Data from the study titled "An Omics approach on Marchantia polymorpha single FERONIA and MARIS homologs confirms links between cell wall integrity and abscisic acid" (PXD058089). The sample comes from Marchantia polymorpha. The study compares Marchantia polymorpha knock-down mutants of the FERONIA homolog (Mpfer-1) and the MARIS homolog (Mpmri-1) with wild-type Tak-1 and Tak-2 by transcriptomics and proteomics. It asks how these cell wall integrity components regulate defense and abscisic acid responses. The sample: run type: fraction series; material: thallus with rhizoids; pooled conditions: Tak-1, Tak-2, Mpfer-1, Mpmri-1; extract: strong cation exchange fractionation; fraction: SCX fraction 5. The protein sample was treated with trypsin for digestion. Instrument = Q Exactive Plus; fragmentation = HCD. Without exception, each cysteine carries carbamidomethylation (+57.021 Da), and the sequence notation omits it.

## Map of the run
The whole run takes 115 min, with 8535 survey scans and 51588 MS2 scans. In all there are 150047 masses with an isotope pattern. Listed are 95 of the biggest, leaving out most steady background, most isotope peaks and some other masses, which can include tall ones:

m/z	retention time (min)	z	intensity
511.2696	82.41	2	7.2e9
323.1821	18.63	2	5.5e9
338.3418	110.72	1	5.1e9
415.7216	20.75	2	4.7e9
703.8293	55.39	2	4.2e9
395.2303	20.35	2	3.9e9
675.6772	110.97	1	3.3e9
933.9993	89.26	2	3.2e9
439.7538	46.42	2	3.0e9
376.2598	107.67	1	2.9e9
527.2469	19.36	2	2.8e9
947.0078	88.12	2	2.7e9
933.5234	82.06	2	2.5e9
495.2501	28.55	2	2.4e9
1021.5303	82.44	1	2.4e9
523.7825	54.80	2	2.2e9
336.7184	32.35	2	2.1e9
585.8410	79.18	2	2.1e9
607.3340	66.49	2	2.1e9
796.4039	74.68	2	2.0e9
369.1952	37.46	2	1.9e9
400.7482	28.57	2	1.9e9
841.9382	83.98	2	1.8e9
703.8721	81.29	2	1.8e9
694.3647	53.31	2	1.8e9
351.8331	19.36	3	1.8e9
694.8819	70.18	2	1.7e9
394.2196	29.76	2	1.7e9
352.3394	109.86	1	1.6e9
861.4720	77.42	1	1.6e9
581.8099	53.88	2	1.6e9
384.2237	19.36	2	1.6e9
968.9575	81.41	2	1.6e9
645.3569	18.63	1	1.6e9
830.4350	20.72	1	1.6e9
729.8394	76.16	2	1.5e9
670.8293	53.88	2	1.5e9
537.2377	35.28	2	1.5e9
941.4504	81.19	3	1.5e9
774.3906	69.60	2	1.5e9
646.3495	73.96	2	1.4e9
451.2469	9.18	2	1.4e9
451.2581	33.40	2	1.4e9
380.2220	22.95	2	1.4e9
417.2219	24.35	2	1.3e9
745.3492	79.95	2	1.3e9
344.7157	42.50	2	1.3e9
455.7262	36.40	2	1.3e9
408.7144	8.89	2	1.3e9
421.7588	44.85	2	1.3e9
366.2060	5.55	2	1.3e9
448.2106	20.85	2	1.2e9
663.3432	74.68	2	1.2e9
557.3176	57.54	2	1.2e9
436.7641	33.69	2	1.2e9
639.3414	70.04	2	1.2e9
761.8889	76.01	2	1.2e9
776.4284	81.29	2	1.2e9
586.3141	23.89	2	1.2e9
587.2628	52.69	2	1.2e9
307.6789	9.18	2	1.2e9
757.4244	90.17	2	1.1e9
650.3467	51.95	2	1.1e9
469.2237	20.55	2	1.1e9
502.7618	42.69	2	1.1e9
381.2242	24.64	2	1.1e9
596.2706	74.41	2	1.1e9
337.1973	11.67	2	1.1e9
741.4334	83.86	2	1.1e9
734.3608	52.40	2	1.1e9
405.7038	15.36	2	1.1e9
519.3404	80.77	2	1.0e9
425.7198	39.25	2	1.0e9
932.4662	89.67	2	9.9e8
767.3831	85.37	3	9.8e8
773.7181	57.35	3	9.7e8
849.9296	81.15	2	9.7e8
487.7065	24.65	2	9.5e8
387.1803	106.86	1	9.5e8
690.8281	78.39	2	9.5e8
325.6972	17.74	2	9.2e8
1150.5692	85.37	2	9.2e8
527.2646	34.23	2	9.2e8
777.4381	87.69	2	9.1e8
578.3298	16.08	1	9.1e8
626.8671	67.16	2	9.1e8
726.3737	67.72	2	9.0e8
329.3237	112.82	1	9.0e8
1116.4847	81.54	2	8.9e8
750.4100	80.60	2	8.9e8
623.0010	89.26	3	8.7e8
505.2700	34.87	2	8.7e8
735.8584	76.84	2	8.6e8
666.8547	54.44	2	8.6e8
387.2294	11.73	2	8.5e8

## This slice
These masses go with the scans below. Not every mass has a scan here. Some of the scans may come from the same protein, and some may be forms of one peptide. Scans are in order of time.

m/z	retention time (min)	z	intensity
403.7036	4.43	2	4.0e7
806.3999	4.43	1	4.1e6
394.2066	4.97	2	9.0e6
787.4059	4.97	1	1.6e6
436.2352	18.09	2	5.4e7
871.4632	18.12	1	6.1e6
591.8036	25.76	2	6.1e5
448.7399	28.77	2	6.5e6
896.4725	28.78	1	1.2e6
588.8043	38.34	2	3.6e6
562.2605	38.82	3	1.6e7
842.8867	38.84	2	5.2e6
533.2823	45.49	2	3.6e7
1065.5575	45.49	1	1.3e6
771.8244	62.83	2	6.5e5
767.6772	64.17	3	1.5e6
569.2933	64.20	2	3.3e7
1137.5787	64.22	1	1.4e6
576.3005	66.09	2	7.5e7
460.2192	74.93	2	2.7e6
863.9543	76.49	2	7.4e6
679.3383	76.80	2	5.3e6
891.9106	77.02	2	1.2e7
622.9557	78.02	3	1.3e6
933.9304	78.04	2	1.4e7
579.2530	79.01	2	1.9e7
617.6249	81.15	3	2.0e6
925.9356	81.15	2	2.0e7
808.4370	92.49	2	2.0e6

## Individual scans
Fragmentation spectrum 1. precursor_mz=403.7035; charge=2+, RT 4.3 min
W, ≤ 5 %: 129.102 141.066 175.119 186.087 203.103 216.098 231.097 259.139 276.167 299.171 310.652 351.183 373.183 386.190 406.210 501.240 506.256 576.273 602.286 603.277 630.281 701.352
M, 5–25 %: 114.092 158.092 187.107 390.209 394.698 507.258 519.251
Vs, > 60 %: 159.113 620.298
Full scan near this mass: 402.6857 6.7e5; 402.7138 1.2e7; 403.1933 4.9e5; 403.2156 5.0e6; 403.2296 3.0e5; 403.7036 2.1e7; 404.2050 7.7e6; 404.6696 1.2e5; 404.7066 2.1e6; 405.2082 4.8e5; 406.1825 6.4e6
Leading candidate: SVTENTR
Reliability: 99%
Fragment assignments: 159.113 (a2); 620.298 (y5); 187.107 (b2); 390.209 (y3); 519.251 (y4); 394.698 (prec-18(2+)); 158.092 (y1-17); 175.119 (y1); 351.183 (y6-18(2+)); 310.652 (y5(2+)); 231.097 (TE internal); 203.103 (TE-28 internal); 373.183 (y3-17); 603.277 (y5-17); 602.286 (y5-18); 276.167 (y2); 501.240 (y4-18); 216.098 (NT internal); 259.139 (y2-17); 701.352 (y6-18)

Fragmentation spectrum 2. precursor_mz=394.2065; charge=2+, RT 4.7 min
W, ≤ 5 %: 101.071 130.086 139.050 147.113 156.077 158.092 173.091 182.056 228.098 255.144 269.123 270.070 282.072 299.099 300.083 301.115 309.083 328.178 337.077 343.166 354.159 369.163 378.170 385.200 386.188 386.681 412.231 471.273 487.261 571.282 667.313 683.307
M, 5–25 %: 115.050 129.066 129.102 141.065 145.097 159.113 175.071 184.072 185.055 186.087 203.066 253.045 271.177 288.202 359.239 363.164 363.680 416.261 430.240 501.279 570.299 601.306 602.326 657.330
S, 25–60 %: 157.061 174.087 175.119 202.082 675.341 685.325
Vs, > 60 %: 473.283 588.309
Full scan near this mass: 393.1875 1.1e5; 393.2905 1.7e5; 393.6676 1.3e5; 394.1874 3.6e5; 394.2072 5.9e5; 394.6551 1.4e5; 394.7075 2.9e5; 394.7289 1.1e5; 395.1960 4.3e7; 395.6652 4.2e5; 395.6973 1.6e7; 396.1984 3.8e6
Leading candidate: GGATAGTPR
Reliability: 90%
Fragment assignments: 175.119 (y1); 430.240 (y4); 501.279 (y5); 115.050 (b2); 602.326 (y6); 186.087 (b3); 269.123 (b4-18); 385.200 (prec-18(2+)); 158.092 (a3); 328.178 (y7-18(2+)); 255.144 (y2-17); 412.231 (y4-18)
Another precursor seems to contribute: NSDGGALR (2+, m/z 395.20): 202.082 (b2); 288.202 (y2); 359.239 (y3); 416.261 (y4); 473.283 (y5); 588.309 (y6); 675.341 (y7)

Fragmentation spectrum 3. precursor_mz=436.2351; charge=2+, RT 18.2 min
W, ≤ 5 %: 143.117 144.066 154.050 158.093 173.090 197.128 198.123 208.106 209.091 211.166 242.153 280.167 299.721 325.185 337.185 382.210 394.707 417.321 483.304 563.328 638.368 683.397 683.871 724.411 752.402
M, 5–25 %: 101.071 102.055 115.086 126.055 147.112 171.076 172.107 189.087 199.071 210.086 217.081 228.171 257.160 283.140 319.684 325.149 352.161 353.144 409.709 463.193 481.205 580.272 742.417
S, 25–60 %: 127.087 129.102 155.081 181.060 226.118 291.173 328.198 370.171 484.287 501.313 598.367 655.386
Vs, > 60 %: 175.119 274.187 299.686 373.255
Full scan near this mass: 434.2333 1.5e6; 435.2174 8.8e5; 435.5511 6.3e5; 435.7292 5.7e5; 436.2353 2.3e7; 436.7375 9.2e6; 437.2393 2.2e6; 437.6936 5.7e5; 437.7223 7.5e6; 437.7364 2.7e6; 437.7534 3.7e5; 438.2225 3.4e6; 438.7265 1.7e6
Leading candidate: ESGPQVVR
Reliability: 99%
Fragment assignments: 299.686 (y5(2+)); 274.187 (y2); 373.255 (y3); 175.119 (y1); 501.313 (y4); 655.386 (y6); 291.173 (y5-17(2+)); 484.287 (y4-17); 598.367 (y5); 127.087 (GP-28 internal); 370.171 (SGPQ internal); 226.118 (PQ internal); 328.198 (y6(2+)); 155.081 (GP internal); 199.071 (b2-18); 283.140 (GPQ internal); 319.684 (y6-17(2+)); 189.087 (a2); 481.205 (b5-18); 102.055 (a1); 101.071 (imm Q); 742.417 (y7); 217.081 (b2); 580.272 (b6-18); 353.144 (b4-18); 257.160 (y2-17); 325.185 (PQV internal); 158.093 (y1-17); 198.123 (PQ-28 internal); 724.411 (y7-18); 483.304 (y4-18); 382.210 (GPQV internal)

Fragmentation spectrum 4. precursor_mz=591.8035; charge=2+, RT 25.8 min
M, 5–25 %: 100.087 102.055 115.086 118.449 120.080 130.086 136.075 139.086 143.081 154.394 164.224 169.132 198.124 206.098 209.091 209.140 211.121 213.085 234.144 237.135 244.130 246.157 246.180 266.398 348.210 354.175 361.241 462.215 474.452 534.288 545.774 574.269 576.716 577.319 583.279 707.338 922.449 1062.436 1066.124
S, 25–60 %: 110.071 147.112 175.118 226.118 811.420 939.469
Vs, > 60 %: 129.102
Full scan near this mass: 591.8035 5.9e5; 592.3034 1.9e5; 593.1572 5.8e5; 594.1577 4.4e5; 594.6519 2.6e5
Leading candidate: DKQAYTDTLK
Reliability: 98%
Fragment assignments: 129.102 (y1-18); 811.420 (y7); 147.112 (y1); 226.118 (b2-18); 939.469 (y8); 130.086 (y1-17); 922.449 (y8-17); 361.241 (y3); 136.075 (imm Y); 244.130 (b2); 583.279 (prec-17(2+)); 534.288 (y9(2+)); 577.319 (y5); 354.175 (b6(2+)); 707.338 (b6); 462.215 (b8(2+))

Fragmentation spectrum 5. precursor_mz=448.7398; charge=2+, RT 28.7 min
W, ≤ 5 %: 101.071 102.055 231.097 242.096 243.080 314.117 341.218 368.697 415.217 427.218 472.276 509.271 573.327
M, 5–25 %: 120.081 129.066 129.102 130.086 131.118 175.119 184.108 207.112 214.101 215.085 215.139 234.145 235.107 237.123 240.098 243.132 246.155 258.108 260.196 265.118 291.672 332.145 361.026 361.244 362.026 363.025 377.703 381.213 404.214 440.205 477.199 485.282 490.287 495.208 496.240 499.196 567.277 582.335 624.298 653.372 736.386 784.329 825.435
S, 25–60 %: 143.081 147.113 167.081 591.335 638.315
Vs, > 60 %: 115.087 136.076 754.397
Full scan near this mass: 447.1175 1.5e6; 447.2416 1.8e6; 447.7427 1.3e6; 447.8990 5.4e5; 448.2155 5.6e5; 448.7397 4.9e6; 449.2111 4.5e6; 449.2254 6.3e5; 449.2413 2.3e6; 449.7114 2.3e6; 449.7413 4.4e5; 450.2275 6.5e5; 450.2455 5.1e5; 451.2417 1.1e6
Leading candidate: AAYTETLK
Reliability: 99%
Fragment assignments: 136.076 (imm Y); 115.087 (a2); 754.397 (y6); 591.335 (y5); 143.081 (b2); 147.113 (y1); 129.102 (y1-18); 825.435 (y7); 490.287 (y4); 361.244 (y3); 130.086 (y1-17); 207.112 (AY-28 internal); 260.196 (y2); 736.386 (y6-18); 215.139 (TL internal); 265.118 (YT internal); 332.145 (TET internal); 377.703 (y6(2+)); 495.208 (YTET internal); 237.123 (YT-28 internal); 235.107 (AY internal); 404.214 (y7-18(2+)); 472.276 (y4-18); 231.097 (TE internal); 102.055 (imm E); 573.327 (y5-18); 368.697 (y6-18(2+))
Another precursor seems to contribute: QMAADFSK (2+, m/z 449.21): 234.145 (y2); 381.213 (y3); 496.240 (y4); 567.277 (y5); 638.315 (y6)

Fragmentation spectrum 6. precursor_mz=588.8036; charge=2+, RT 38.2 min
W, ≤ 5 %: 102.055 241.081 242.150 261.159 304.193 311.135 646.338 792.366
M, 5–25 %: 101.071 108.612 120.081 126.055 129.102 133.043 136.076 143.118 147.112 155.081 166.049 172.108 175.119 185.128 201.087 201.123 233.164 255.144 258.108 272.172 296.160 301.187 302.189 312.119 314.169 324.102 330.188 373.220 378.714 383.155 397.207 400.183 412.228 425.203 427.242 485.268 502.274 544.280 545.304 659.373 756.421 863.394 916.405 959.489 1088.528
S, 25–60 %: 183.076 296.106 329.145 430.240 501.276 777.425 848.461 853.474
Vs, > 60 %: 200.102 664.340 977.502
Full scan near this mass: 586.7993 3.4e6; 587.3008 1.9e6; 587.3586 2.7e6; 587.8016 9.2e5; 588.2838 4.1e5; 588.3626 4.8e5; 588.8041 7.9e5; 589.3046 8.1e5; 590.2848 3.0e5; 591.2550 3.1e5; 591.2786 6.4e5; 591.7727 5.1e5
Leading candidate: AQEALYAGTPR
Reliability: 99%
Fragment assignments: 200.102 (b2); 664.340 (y6); 977.502 (y9); 183.076 (b2-17); 848.461 (y8); 501.276 (y5); 777.425 (y7); 329.145 (b3); 430.240 (y4); 400.183 (b4); 272.172 (y2); 136.076 (imm Y); 312.119 (b3-17); 175.119 (y1); 255.144 (y2-17); 314.169 (EAL internal); 201.087 (EA internal); 101.071 (imm Q); 383.155 (b4-17); 959.489 (y9-18); 296.160 (EAL-18 internal); 1088.528 (y10-17); 258.108 (QE internal); 373.220 (y3); 172.108 (a2); 544.280 (y10-18(2+)); 185.128 (AL internal); 412.228 (y4-18); 102.055 (imm E); 311.135 (b3-18)

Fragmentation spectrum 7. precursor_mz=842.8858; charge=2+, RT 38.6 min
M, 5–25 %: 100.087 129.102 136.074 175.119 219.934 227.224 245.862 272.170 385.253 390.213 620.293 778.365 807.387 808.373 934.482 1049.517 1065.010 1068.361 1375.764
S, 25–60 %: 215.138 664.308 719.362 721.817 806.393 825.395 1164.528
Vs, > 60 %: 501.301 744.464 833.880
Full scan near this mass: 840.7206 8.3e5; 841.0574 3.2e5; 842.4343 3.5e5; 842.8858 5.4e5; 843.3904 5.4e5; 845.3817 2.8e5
Against scan 1, this peptide measures about 878.36 Da heavier. Shared peaks include scan 1's y1, y3 and y5.
Leading candidate: EIDYDDKSVTENTR
Reliability: 99%
Fragment assignments: 833.880 (prec-18(2+)); 806.393 (y7); 721.817 (y12(2+)); 1164.528 (y10); 664.308 (y11(2+)); 719.362 (y6); 215.138 (a2); 620.293 (y5); 934.482 (y8); 175.119 (y1); 1049.517 (y9); 778.365 (y13(2+)); 136.074 (imm Y); 390.213 (y3)

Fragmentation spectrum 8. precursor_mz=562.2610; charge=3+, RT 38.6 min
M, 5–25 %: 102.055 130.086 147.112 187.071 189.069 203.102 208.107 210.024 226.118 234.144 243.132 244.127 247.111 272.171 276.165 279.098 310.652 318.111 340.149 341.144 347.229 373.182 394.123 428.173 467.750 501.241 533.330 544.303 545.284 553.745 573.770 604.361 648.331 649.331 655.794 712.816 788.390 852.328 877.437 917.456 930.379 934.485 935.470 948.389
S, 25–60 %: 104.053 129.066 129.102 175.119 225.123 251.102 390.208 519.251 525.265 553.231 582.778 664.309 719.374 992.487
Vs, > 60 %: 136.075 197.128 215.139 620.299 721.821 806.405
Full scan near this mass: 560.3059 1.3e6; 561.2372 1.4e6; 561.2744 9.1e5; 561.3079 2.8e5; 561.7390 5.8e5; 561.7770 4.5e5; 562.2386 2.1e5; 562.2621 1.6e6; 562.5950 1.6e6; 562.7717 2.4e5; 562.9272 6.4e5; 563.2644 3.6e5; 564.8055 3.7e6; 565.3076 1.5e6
Same neutral mass as scan 7, in a different charge state and at about the same time. Shared peaks include that scan's y1, y3, y5, y6, y7, y8, y11(2+) and y12(2+).
Leading candidate: EIDYDDKSVTENTR
Reliability: 99%
Fragment assignments: 620.299 (y5); 215.139 (a2); 806.405 (y7); 136.075 (imm Y); 721.821 (y12(2+)); 251.102 (DY-28 internal); 582.778 (y10(2+)); 519.251 (y4); 664.309 (y11(2+)); 719.374 (y6); 390.208 (y3); 225.123 (b2-18); 525.265 (y9(2+)); 175.119 (y1); 467.750 (y8(2+)); 102.055 (a1); 279.098 (DY internal); 340.149 (b3-18); 244.127 (DK internal); 310.652 (y5(2+)); 394.123 (DYD internal); 712.816 (y12-18(2+)); 948.389 (b8-18); 573.770 (y10-18(2+)); 788.390 (y7-18); 917.456 (y8-17); 243.132 (b2); 501.241 (y4-18); 276.165 (y2); 934.485 (y8); 373.182 (y3-17); 655.794 (y11-17(2+))

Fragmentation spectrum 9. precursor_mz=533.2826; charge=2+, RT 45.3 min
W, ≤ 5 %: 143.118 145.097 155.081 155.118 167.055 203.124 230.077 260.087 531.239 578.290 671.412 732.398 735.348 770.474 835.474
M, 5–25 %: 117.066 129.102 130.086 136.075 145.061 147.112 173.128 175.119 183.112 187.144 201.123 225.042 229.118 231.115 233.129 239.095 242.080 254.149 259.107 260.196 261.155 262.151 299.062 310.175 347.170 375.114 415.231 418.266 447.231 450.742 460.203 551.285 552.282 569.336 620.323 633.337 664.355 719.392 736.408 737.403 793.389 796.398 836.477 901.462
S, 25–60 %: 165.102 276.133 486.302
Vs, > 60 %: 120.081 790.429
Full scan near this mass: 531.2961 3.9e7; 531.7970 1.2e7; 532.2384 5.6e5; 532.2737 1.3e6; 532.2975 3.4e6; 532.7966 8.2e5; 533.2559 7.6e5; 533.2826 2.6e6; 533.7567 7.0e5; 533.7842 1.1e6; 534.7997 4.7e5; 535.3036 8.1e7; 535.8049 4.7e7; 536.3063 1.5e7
Leading candidate: FQAVSDSALK
Reliability: 99%
Fragment assignments: 120.081 (imm F); 790.429 (y8); 276.133 (b2); 620.323 (y6); 719.392 (y7); 259.107 (b2-17); 147.112 (y1); 129.102 (y1-18); 901.462 (y9-17); 450.742 (y9-18(2+)); 347.170 (b3); 418.266 (y4); 130.086 (y1-17); 260.196 (y2)

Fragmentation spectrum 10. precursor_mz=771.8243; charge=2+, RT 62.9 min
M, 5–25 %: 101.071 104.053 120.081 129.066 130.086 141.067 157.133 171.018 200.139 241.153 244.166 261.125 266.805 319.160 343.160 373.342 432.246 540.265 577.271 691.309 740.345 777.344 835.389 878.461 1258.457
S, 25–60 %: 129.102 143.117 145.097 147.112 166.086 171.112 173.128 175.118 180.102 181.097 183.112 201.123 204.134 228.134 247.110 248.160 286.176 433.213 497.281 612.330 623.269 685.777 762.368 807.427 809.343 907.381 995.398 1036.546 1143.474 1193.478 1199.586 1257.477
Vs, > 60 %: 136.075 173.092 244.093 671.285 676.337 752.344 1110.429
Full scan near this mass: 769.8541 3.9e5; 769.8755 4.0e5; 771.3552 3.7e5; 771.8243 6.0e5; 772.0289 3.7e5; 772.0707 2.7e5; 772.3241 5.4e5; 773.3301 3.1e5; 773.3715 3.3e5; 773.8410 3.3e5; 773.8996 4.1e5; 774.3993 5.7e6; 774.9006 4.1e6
Leading candidate: TAIM[Oxidation]DGEWSEMEK
Reliability: 90%
Fragment assignments: 173.092 (b2); 1110.429 (y9); 129.102 (y1-18); 147.112 (y1); 1257.477 (y10); 286.176 (b3); 809.343 (y6); 1193.478 (y10-64); 145.097 (a2); 623.269 (y5); 995.398 (y8); 433.213 (b4); 685.777 (y11(2+)); 104.053 (imm M); 130.086 (y1-17)

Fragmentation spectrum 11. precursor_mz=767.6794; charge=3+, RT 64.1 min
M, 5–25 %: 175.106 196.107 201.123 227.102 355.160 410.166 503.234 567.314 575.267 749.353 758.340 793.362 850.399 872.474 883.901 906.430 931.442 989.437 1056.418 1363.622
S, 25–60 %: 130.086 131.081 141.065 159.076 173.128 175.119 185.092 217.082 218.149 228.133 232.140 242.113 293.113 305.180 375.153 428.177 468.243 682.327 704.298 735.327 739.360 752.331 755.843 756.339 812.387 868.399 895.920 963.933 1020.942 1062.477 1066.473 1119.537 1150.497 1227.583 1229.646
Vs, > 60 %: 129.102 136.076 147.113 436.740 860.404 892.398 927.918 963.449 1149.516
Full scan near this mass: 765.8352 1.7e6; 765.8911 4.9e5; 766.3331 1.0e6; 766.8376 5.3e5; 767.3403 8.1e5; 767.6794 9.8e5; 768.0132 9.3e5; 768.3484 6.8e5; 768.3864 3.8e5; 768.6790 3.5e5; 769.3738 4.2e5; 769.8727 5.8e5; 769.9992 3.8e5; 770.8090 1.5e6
Leading candidate: GTTDAACLM[Oxidation]TLSGHEGDVYSAK picked at isotope +1
Reliability: 99%
Fragment assignments: 892.398 (y16(2+)); 927.918 (y17(2+)); 136.076 (imm Y); 147.113 (y1); 1149.516 (y11); 963.449 (y18(2+)); 129.102 (y1-18); 860.404 (y16-64(2+)); 242.113 (b3-18); 217.082 (TD internal); 895.920 (y17-64(2+)); 305.180 (y3); 131.081 (a2); 159.076 (b2); 812.387 (y15(2+)); 1020.942 (y19(2+)); 756.339 (y14(2+)+i); 428.177 (b5-18); 130.086 (y1-17); 755.843 (y14(2+)); 375.153 (b4); 468.243 (y4); 682.327 (y6); 1062.477 (y10); 739.360 (y7); 868.399 (y8); 141.065 (b2-18); 218.149 (y2); 850.399 (y8-18); 931.442 (y18-64(2+)); 575.267 (y11(2+)); 503.234 (y9(2+)); 201.123 (y2-17); 1363.622 (y13); 567.314 (y5)

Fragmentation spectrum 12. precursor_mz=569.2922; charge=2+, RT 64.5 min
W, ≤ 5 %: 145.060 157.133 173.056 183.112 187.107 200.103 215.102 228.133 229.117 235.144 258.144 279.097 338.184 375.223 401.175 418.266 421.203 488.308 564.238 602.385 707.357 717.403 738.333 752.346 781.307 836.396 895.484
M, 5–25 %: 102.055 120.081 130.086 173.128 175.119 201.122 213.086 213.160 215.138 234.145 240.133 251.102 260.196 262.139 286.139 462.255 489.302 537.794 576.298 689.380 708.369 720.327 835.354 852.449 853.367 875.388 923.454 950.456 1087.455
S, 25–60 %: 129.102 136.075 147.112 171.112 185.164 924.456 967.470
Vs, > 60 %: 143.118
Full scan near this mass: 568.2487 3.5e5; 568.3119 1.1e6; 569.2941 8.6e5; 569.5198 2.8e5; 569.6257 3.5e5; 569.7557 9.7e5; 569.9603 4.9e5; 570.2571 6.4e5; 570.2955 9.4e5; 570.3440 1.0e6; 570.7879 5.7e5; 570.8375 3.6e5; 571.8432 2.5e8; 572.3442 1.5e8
Leading candidate: AVDYLNSLDK
Reliability: 99%
Fragment assignments: 143.118 (a2); 967.470 (y8); 171.112 (b2); 136.075 (imm Y); 129.102 (y1-18); 147.112 (y1); 286.139 (b3); 689.380 (y6); 130.086 (y1-17); 852.449 (y7); 576.298 (y5); 462.255 (y4); 251.102 (DY-28 internal); 173.128 (SL-28 internal); 201.122 (SL internal); 262.139 (y2); 279.097 (DY internal); 228.133 (LN internal); 187.107 (VD-28 internal); 375.223 (y3); 229.117 (LD internal); 183.112 (SL-18 internal); 258.144 (a3); 215.102 (VD internal)

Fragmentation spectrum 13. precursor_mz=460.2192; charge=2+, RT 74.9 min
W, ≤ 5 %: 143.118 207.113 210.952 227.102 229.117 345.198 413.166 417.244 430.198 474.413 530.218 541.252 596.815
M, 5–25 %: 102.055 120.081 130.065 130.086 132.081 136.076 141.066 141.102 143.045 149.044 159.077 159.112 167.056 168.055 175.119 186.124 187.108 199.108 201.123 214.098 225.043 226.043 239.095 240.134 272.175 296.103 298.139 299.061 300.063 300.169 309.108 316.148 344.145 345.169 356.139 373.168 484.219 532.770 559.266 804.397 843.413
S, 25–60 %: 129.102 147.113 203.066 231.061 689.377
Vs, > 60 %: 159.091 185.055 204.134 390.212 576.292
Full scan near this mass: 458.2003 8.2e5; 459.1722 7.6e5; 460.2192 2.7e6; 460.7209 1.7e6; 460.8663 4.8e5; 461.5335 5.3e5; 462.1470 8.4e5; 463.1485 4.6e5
Leading candidate: DDLWWGK
Reliability: 99%
Fragment assignments: 390.212 (y3); 576.292 (y4); 204.134 (y2); 159.091 (imm W); 231.061 (b2); 203.066 (a2); 689.377 (y5); 129.102 (y1-18); 147.113 (y1); 300.169 (LW internal); 201.123 (DL-28 internal); 130.086 (y1-17); 345.169 (WW-28 internal); 344.145 (b3); 373.168 (WW internal); 186.124 (y2-18); 272.175 (LW-28 internal); 559.266 (y4-17); 804.397 (y6); 187.108 (y2-17); 316.148 (a3); 229.117 (DL internal)

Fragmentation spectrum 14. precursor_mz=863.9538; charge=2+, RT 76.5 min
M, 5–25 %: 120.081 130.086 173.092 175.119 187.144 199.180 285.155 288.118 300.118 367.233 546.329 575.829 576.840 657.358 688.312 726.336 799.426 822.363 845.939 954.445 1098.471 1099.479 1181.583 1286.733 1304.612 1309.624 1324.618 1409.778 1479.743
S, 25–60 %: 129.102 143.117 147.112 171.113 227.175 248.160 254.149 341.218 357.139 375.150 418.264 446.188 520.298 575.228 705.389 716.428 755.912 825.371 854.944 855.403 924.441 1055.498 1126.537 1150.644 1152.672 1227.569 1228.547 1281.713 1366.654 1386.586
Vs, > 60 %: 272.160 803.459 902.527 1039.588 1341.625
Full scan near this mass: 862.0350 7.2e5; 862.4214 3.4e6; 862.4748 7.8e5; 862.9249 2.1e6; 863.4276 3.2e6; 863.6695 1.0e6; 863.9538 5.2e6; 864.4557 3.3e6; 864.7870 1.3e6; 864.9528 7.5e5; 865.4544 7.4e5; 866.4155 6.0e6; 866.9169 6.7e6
Leading candidate: [Acetyl]-SSTGAELHVSGLQGLTK
Reliability: 99%
Fragment assignments: 1039.588 (y10); 803.459 (y8); 272.160 (GLT internal); 902.527 (y9); 825.371 (b8); 446.188 (b5); 248.160 (y2); 254.149 (GLT-18 internal); 854.944 (prec-18(2+)); 924.441 (b9); 375.150 (b4); 147.112 (y1); 575.228 (b6); 1152.672 (y11); 357.139 (b4-18); 171.113 (GL internal); 520.298 (y10(2+)); 418.264 (y4); 129.102 (y1-18); 143.117 (GL-28 internal); 1366.654 (b14); 716.428 (y7); 705.389 (y14(2+)); 1281.713 (y12); 755.912 (y15(2+)); 799.426 (y16(2+)); 1479.743 (b15); 1181.583 (b12); 300.118 (b3-18); 130.086 (y1-17); 1409.778 (y14); 1309.624 (b13); 576.840 (y11(2+)); 688.312 (b7)

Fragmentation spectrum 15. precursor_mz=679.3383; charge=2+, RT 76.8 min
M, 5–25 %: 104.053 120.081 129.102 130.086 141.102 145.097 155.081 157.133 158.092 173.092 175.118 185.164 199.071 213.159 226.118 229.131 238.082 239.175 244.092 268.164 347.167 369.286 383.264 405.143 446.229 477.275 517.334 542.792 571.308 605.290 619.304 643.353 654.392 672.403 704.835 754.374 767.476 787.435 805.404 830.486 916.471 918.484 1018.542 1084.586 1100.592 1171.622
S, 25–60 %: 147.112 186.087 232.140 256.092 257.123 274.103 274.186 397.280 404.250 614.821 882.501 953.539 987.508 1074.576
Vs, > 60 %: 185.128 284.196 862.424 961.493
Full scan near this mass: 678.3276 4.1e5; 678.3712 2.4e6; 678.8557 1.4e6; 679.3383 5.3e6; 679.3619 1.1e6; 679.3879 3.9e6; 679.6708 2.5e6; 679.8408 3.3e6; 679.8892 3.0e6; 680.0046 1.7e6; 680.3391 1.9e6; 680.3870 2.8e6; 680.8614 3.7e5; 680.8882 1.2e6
Leading candidate: [Acetyl]-SSGMADLHISGLK
Reliability: 90%
Fragment assignments: 274.103 (b3); 953.539 (y9); 256.092 (b3-18); 882.501 (y8); 147.112 (y1); 614.821 (y12(2+)); 404.250 (y4); 654.392 (y6); 767.476 (y7); 405.143 (b4); 571.308 (y11(2+)); 129.102 (y1-18); 104.053 (imm M); 130.086 (y1-17); 517.334 (y5); 199.071 (b2-18); 1084.586 (y10); 542.792 (y10(2+)); 477.275 (y9(2+))
Another precursor seems to contribute: IAVIVGTVTDDVR (2+, m/z 679.39): 175.118 (y1); 185.128 (b2); 274.186 (y2); 284.196 (b3); 397.280 (b4); 605.290 (y5); 805.404 (y7); 862.424 (y8); 961.493 (y9); 1074.576 (y10)

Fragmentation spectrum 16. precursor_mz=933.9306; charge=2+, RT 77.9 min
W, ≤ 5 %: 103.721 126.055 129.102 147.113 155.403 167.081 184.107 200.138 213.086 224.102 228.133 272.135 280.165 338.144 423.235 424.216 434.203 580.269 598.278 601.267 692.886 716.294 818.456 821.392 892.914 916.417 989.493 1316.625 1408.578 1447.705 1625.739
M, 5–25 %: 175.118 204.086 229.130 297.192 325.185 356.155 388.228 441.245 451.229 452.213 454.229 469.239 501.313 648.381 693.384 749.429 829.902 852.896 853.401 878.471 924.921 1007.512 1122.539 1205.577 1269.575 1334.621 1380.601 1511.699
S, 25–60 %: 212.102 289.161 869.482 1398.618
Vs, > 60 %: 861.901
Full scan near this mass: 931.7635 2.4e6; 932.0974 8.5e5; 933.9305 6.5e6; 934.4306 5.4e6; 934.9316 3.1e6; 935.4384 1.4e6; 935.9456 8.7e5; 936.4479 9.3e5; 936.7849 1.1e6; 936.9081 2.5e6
Leading candidate: GSPNIEM[Oxidation]DEETFLVNR
Reliability: 99%
Fragment assignments: 861.901 (y14(2+)); 1398.618 (y11); 212.102 (PN internal); 289.161 (y2); 1269.575 (y10); 1334.621 (y11-64); 388.228 (y3); 1122.539 (y9); 501.313 (y4); 325.185 (PNI internal); 829.902 (y14-64(2+)); 1007.512 (y8); 749.429 (y6); 1205.577 (y10-64); 469.239 (b5); 1511.699 (y12); 648.381 (y5); 175.118 (y1); 878.471 (y7); 356.155 (b4); 454.229 (PNIE internal); 452.213 (b5-17); 852.896 (y14-18(2+)); 441.245 (a5); 924.921 (prec-18(2+)); 451.229 (b5-18); 1380.601 (y11-18); 1447.705 (y12-64); 184.107 (PN-28 internal); 1625.739 (y13); 716.294 (PNIEM[Oxidation]D internal); 224.102 (b3-18); 598.278 (b6); 580.269 (b6-18); 601.267 (PNIEM[Oxidation] internal); 272.135 (y2-17); 200.138 (NI-28 internal); 228.133 (NI internal); 338.144 (b4-18); 989.493 (y8-18)

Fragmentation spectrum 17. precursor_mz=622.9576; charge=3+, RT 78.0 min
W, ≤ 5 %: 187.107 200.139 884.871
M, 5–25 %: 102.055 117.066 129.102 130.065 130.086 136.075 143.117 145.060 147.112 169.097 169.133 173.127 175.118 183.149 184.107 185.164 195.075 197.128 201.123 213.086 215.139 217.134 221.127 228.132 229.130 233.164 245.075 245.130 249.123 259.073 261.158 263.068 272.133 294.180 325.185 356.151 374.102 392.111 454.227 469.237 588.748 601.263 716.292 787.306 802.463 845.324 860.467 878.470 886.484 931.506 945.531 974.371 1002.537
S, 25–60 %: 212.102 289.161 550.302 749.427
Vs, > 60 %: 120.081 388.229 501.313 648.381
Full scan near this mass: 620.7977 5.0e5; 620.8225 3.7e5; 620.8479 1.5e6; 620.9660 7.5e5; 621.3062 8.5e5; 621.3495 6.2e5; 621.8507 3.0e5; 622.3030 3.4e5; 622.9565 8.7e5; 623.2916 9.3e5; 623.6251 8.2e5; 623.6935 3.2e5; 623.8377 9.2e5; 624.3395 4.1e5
The same neutral mass as scan 16, in a different charge state and at about the same time. The peaks in common include scan 16's b5, y1, y2, y3, y4, y5, y6 and y7.
Leading candidate: GSPNIEM[Oxidation]DEETFLVNR
Reliability: 99%
Fragment assignments: 120.081 (imm F); 501.313 (y4); 388.229 (y3); 648.381 (y5); 749.427 (y6); 212.102 (PN internal); 289.161 (y2); 102.055 (imm E); 175.118 (y1); 878.470 (y7); 469.237 (b5); 221.127 (TF-28 internal); 245.075 (DE internal); 325.185 (PNI internal); 374.102 (EM[Oxidation]D-18 internal); 145.060 (b2); 272.133 (y2-17); 716.292 (PNIEM[Oxidation]D internal); 454.227 (PNIE internal); 117.066 (a2); 392.111 (EM[Oxidation]D internal); 261.158 (FL internal); 263.068 (M[Oxidation]D internal); 233.164 (FL-28 internal); 249.123 (TF internal); 860.467 (y7-18); 228.132 (NI internal); 184.107 (PN-28 internal); 601.263 (PNIEM[Oxidation] internal); 200.139 (NI-28 internal)

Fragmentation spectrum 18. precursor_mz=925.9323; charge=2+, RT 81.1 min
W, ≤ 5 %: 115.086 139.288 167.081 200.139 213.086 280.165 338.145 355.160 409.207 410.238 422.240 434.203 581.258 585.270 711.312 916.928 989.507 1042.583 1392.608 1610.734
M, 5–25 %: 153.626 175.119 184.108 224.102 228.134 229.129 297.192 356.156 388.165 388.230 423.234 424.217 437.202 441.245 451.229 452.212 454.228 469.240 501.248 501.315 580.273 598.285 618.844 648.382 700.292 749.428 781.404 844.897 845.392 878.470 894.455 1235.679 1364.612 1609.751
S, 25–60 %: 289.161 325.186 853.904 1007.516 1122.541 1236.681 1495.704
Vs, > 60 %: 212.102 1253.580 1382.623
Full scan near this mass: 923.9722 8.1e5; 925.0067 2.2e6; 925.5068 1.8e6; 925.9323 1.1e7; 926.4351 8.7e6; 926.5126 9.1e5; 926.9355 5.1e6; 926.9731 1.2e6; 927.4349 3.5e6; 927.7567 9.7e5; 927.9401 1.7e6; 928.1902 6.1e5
Against scan 16, the neutral mass is about 16.00 Da lighter. Shared peaks include scan 16's y2, y3, y4, y5, y6, y7, y8 and y9. Shifted by that mass, divided by the ion's charge: scan 16's y10 to 1253.580, y11 to 1382.623, y12 to 1495.704, y13 to 1609.751, y14(2+) to 853.904.
Leading candidate: GSPNIEMDEETFLVNR
Reliability: 99%
Fragment assignments: 1382.623 (y11); 212.102 (PN internal); 1253.580 (y10); 853.904 (y14(2+)); 1122.541 (y9); 1007.516 (y8); 325.186 (PNI internal); 289.161 (y2); 1495.704 (y12); 388.230 (y3); 454.228 (PNIE internal); 749.428 (y6); 469.240 (b5); 878.470 (y7); 501.315 (y4); 648.382 (y5); 356.156 (b4); 845.392 (y14-17(2+)); 1364.612 (y11-18); 1609.751 (y13); 175.119 (y1); 441.245 (a5); 451.229 (b5-18); 452.212 (b5-17); 184.108 (PN-28 internal); 700.292 (PNIEMD internal); 580.273 (b6-18); 598.285 (b6); 228.134 (NI internal); 844.897 (y14-18(2+)); 224.102 (b3-18); 581.258 (b6-17); 989.507 (y8-18); 916.928 (prec-18(2+)); 338.145 (b4-18); 585.270 (PNIEM internal); 200.139 (NI-28 internal); 711.312 (b7-18)

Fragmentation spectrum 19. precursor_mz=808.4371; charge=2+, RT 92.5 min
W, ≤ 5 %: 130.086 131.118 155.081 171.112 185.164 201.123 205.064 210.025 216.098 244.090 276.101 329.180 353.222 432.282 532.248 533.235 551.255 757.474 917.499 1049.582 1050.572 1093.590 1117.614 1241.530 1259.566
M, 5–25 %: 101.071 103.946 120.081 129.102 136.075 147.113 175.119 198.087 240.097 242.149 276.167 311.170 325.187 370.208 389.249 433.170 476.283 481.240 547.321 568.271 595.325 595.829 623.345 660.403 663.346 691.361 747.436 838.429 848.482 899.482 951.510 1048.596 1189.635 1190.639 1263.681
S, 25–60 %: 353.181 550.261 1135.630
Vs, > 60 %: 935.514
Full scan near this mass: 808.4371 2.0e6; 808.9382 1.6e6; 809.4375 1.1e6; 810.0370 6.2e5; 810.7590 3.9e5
Leading candidate: [Gln->pyro-Glu]-QQLQSISTSLASLTR
Reliability: 99%
Fragment assignments: 935.514 (y9); 1135.630 (y11); 353.181 (b3); 550.261 (b5-18); 1048.596 (y10); 242.149 (QL internal); 481.240 (b4); 476.283 (y4); 848.482 (y8); 240.097 (b2); 547.321 (y5); 747.436 (y7); 325.187 (a3); 568.271 (b5); 663.346 (b6-18); 370.208 (QLQ internal); 1263.681 (y12); 660.403 (y6); 175.119 (y1); 276.167 (y2); 311.170 (LQS-18 internal); 623.345 (y12-18(2+)); 101.071 (imm Q); 198.087 (QS-18 internal); 389.249 (y3); 216.098 (QS internal); 329.180 (LQS internal); 917.499 (y9-18); 1117.614 (y11-18); 201.123 (SI internal)

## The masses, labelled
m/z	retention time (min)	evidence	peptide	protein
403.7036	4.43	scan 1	SVTENTR	phosphoenolpyruvate carboxykinase (ATP) (A0A176WIR7)
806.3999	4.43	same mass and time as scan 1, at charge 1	SVTENTR	phosphoenolpyruvate carboxykinase (ATP) (A0A176WIR7)
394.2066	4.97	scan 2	GGATAGTPR	phosphoenolpyruvate carboxykinase (ATP) (A0A176WIR7)
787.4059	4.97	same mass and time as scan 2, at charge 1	GGATAGTPR	phosphoenolpyruvate carboxykinase (ATP) (A0A176WIR7)
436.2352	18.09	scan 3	ESGPQVVR	phosphoenolpyruvate carboxykinase (ATP) (A0A176WIR7)
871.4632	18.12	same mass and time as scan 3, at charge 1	ESGPQVVR	phosphoenolpyruvate carboxykinase (ATP) (A0A176WIR7)
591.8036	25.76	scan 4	DKQAYTDTLK	phosphoenolpyruvate carboxykinase (ATP) (A0A176WIR7)
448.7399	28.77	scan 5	AAYTETLK	a variant or close relative of phosphoenolpyruvate carboxykinase (ATP) (A0A176WIR7)
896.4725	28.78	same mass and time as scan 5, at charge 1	AAYTETLK	a variant or close relative of phosphoenolpyruvate carboxykinase (ATP) (A0A176WIR7)
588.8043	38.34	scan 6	AQEALYAGTPR	WD40 repeat-containing protein SMU1 (A0A176W4M5)
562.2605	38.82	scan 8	EIDYDDKSVTENTR	a variant or close relative of phosphoenolpyruvate carboxykinase (ATP) (A0A176WIR7)
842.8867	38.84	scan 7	EIDYDDKSVTENTR	a variant or close relative of phosphoenolpyruvate carboxykinase (ATP) (A0A176WIR7)
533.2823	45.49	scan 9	FQAVSDSALK	a variant or close relative of phosphoenolpyruvate carboxykinase (ATP) (A0A176WIR7)
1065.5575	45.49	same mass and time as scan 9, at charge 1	FQAVSDSALK	a variant or close relative of phosphoenolpyruvate carboxykinase (ATP) (A0A176WIR7)
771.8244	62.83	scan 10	TAIM[Oxidation]DGEWSEMEK	WD40 repeat-containing protein SMU1 (A0A176W4M5)
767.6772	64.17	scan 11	GTTDAACLM[Oxidation]TLSGHEGDVYSAK picked at isotope +1	WD40 repeat-containing protein SMU1 (A0A176W4M5)
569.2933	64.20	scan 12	AVDYLNSLDK	phosphoenolpyruvate carboxykinase (ATP) (A0A176WIR7)
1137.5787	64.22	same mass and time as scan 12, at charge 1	AVDYLNSLDK	phosphoenolpyruvate carboxykinase (ATP) (A0A176WIR7)
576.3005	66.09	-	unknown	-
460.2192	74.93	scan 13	DDLWWGK	phosphoenolpyruvate carboxykinase (ATP) (A0A176WIR7)
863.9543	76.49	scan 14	[Acetyl]-SSTGAELHVSGLQGLTK	phosphoenolpyruvate carboxykinase (ATP) (A0A176WIR7)
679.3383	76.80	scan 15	[Acetyl]-SSGMADLHISGLK	a variant or close relative of phosphoenolpyruvate carboxykinase (ATP) (A0A176WIR7)
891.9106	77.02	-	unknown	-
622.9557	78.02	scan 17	GSPNIEM[Oxidation]DEETFLVNR	phosphoenolpyruvate carboxykinase (ATP) (A0A176WIR7)
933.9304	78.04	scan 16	GSPNIEM[Oxidation]DEETFLVNR	phosphoenolpyruvate carboxykinase (ATP) (A0A176WIR7)
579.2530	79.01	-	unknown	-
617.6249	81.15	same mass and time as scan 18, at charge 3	GSPNIEMDEETFLVNR	phosphoenolpyruvate carboxykinase (ATP) (A0A176WIR7)
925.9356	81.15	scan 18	GSPNIEMDEETFLVNR	phosphoenolpyruvate carboxykinase (ATP) (A0A176WIR7)
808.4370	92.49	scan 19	[Gln->pyro-Glu]-QQLQSISTSLASLTR	phosphoenolpyruvate carboxykinase (ATP) (A0A176WIR7)

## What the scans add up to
- Scans 1, 2, 3, 4, 5, 7, 8, 9, 12, 13, 14, 15, 16, 17, 18 and 19: 13 peptides of phosphoenolpyruvate carboxykinase (ATP) (AXG93_3556s1140, A0A176WIR7) or of its close relatives.
- Scans 6, 10 and 11: 3 peptides of WD40 repeat-containing protein SMU1 (AXG93_1062s1000, A0A176W4M5). These scans cover residues 193-203, 267-279 and 521-542 of its 752 residues.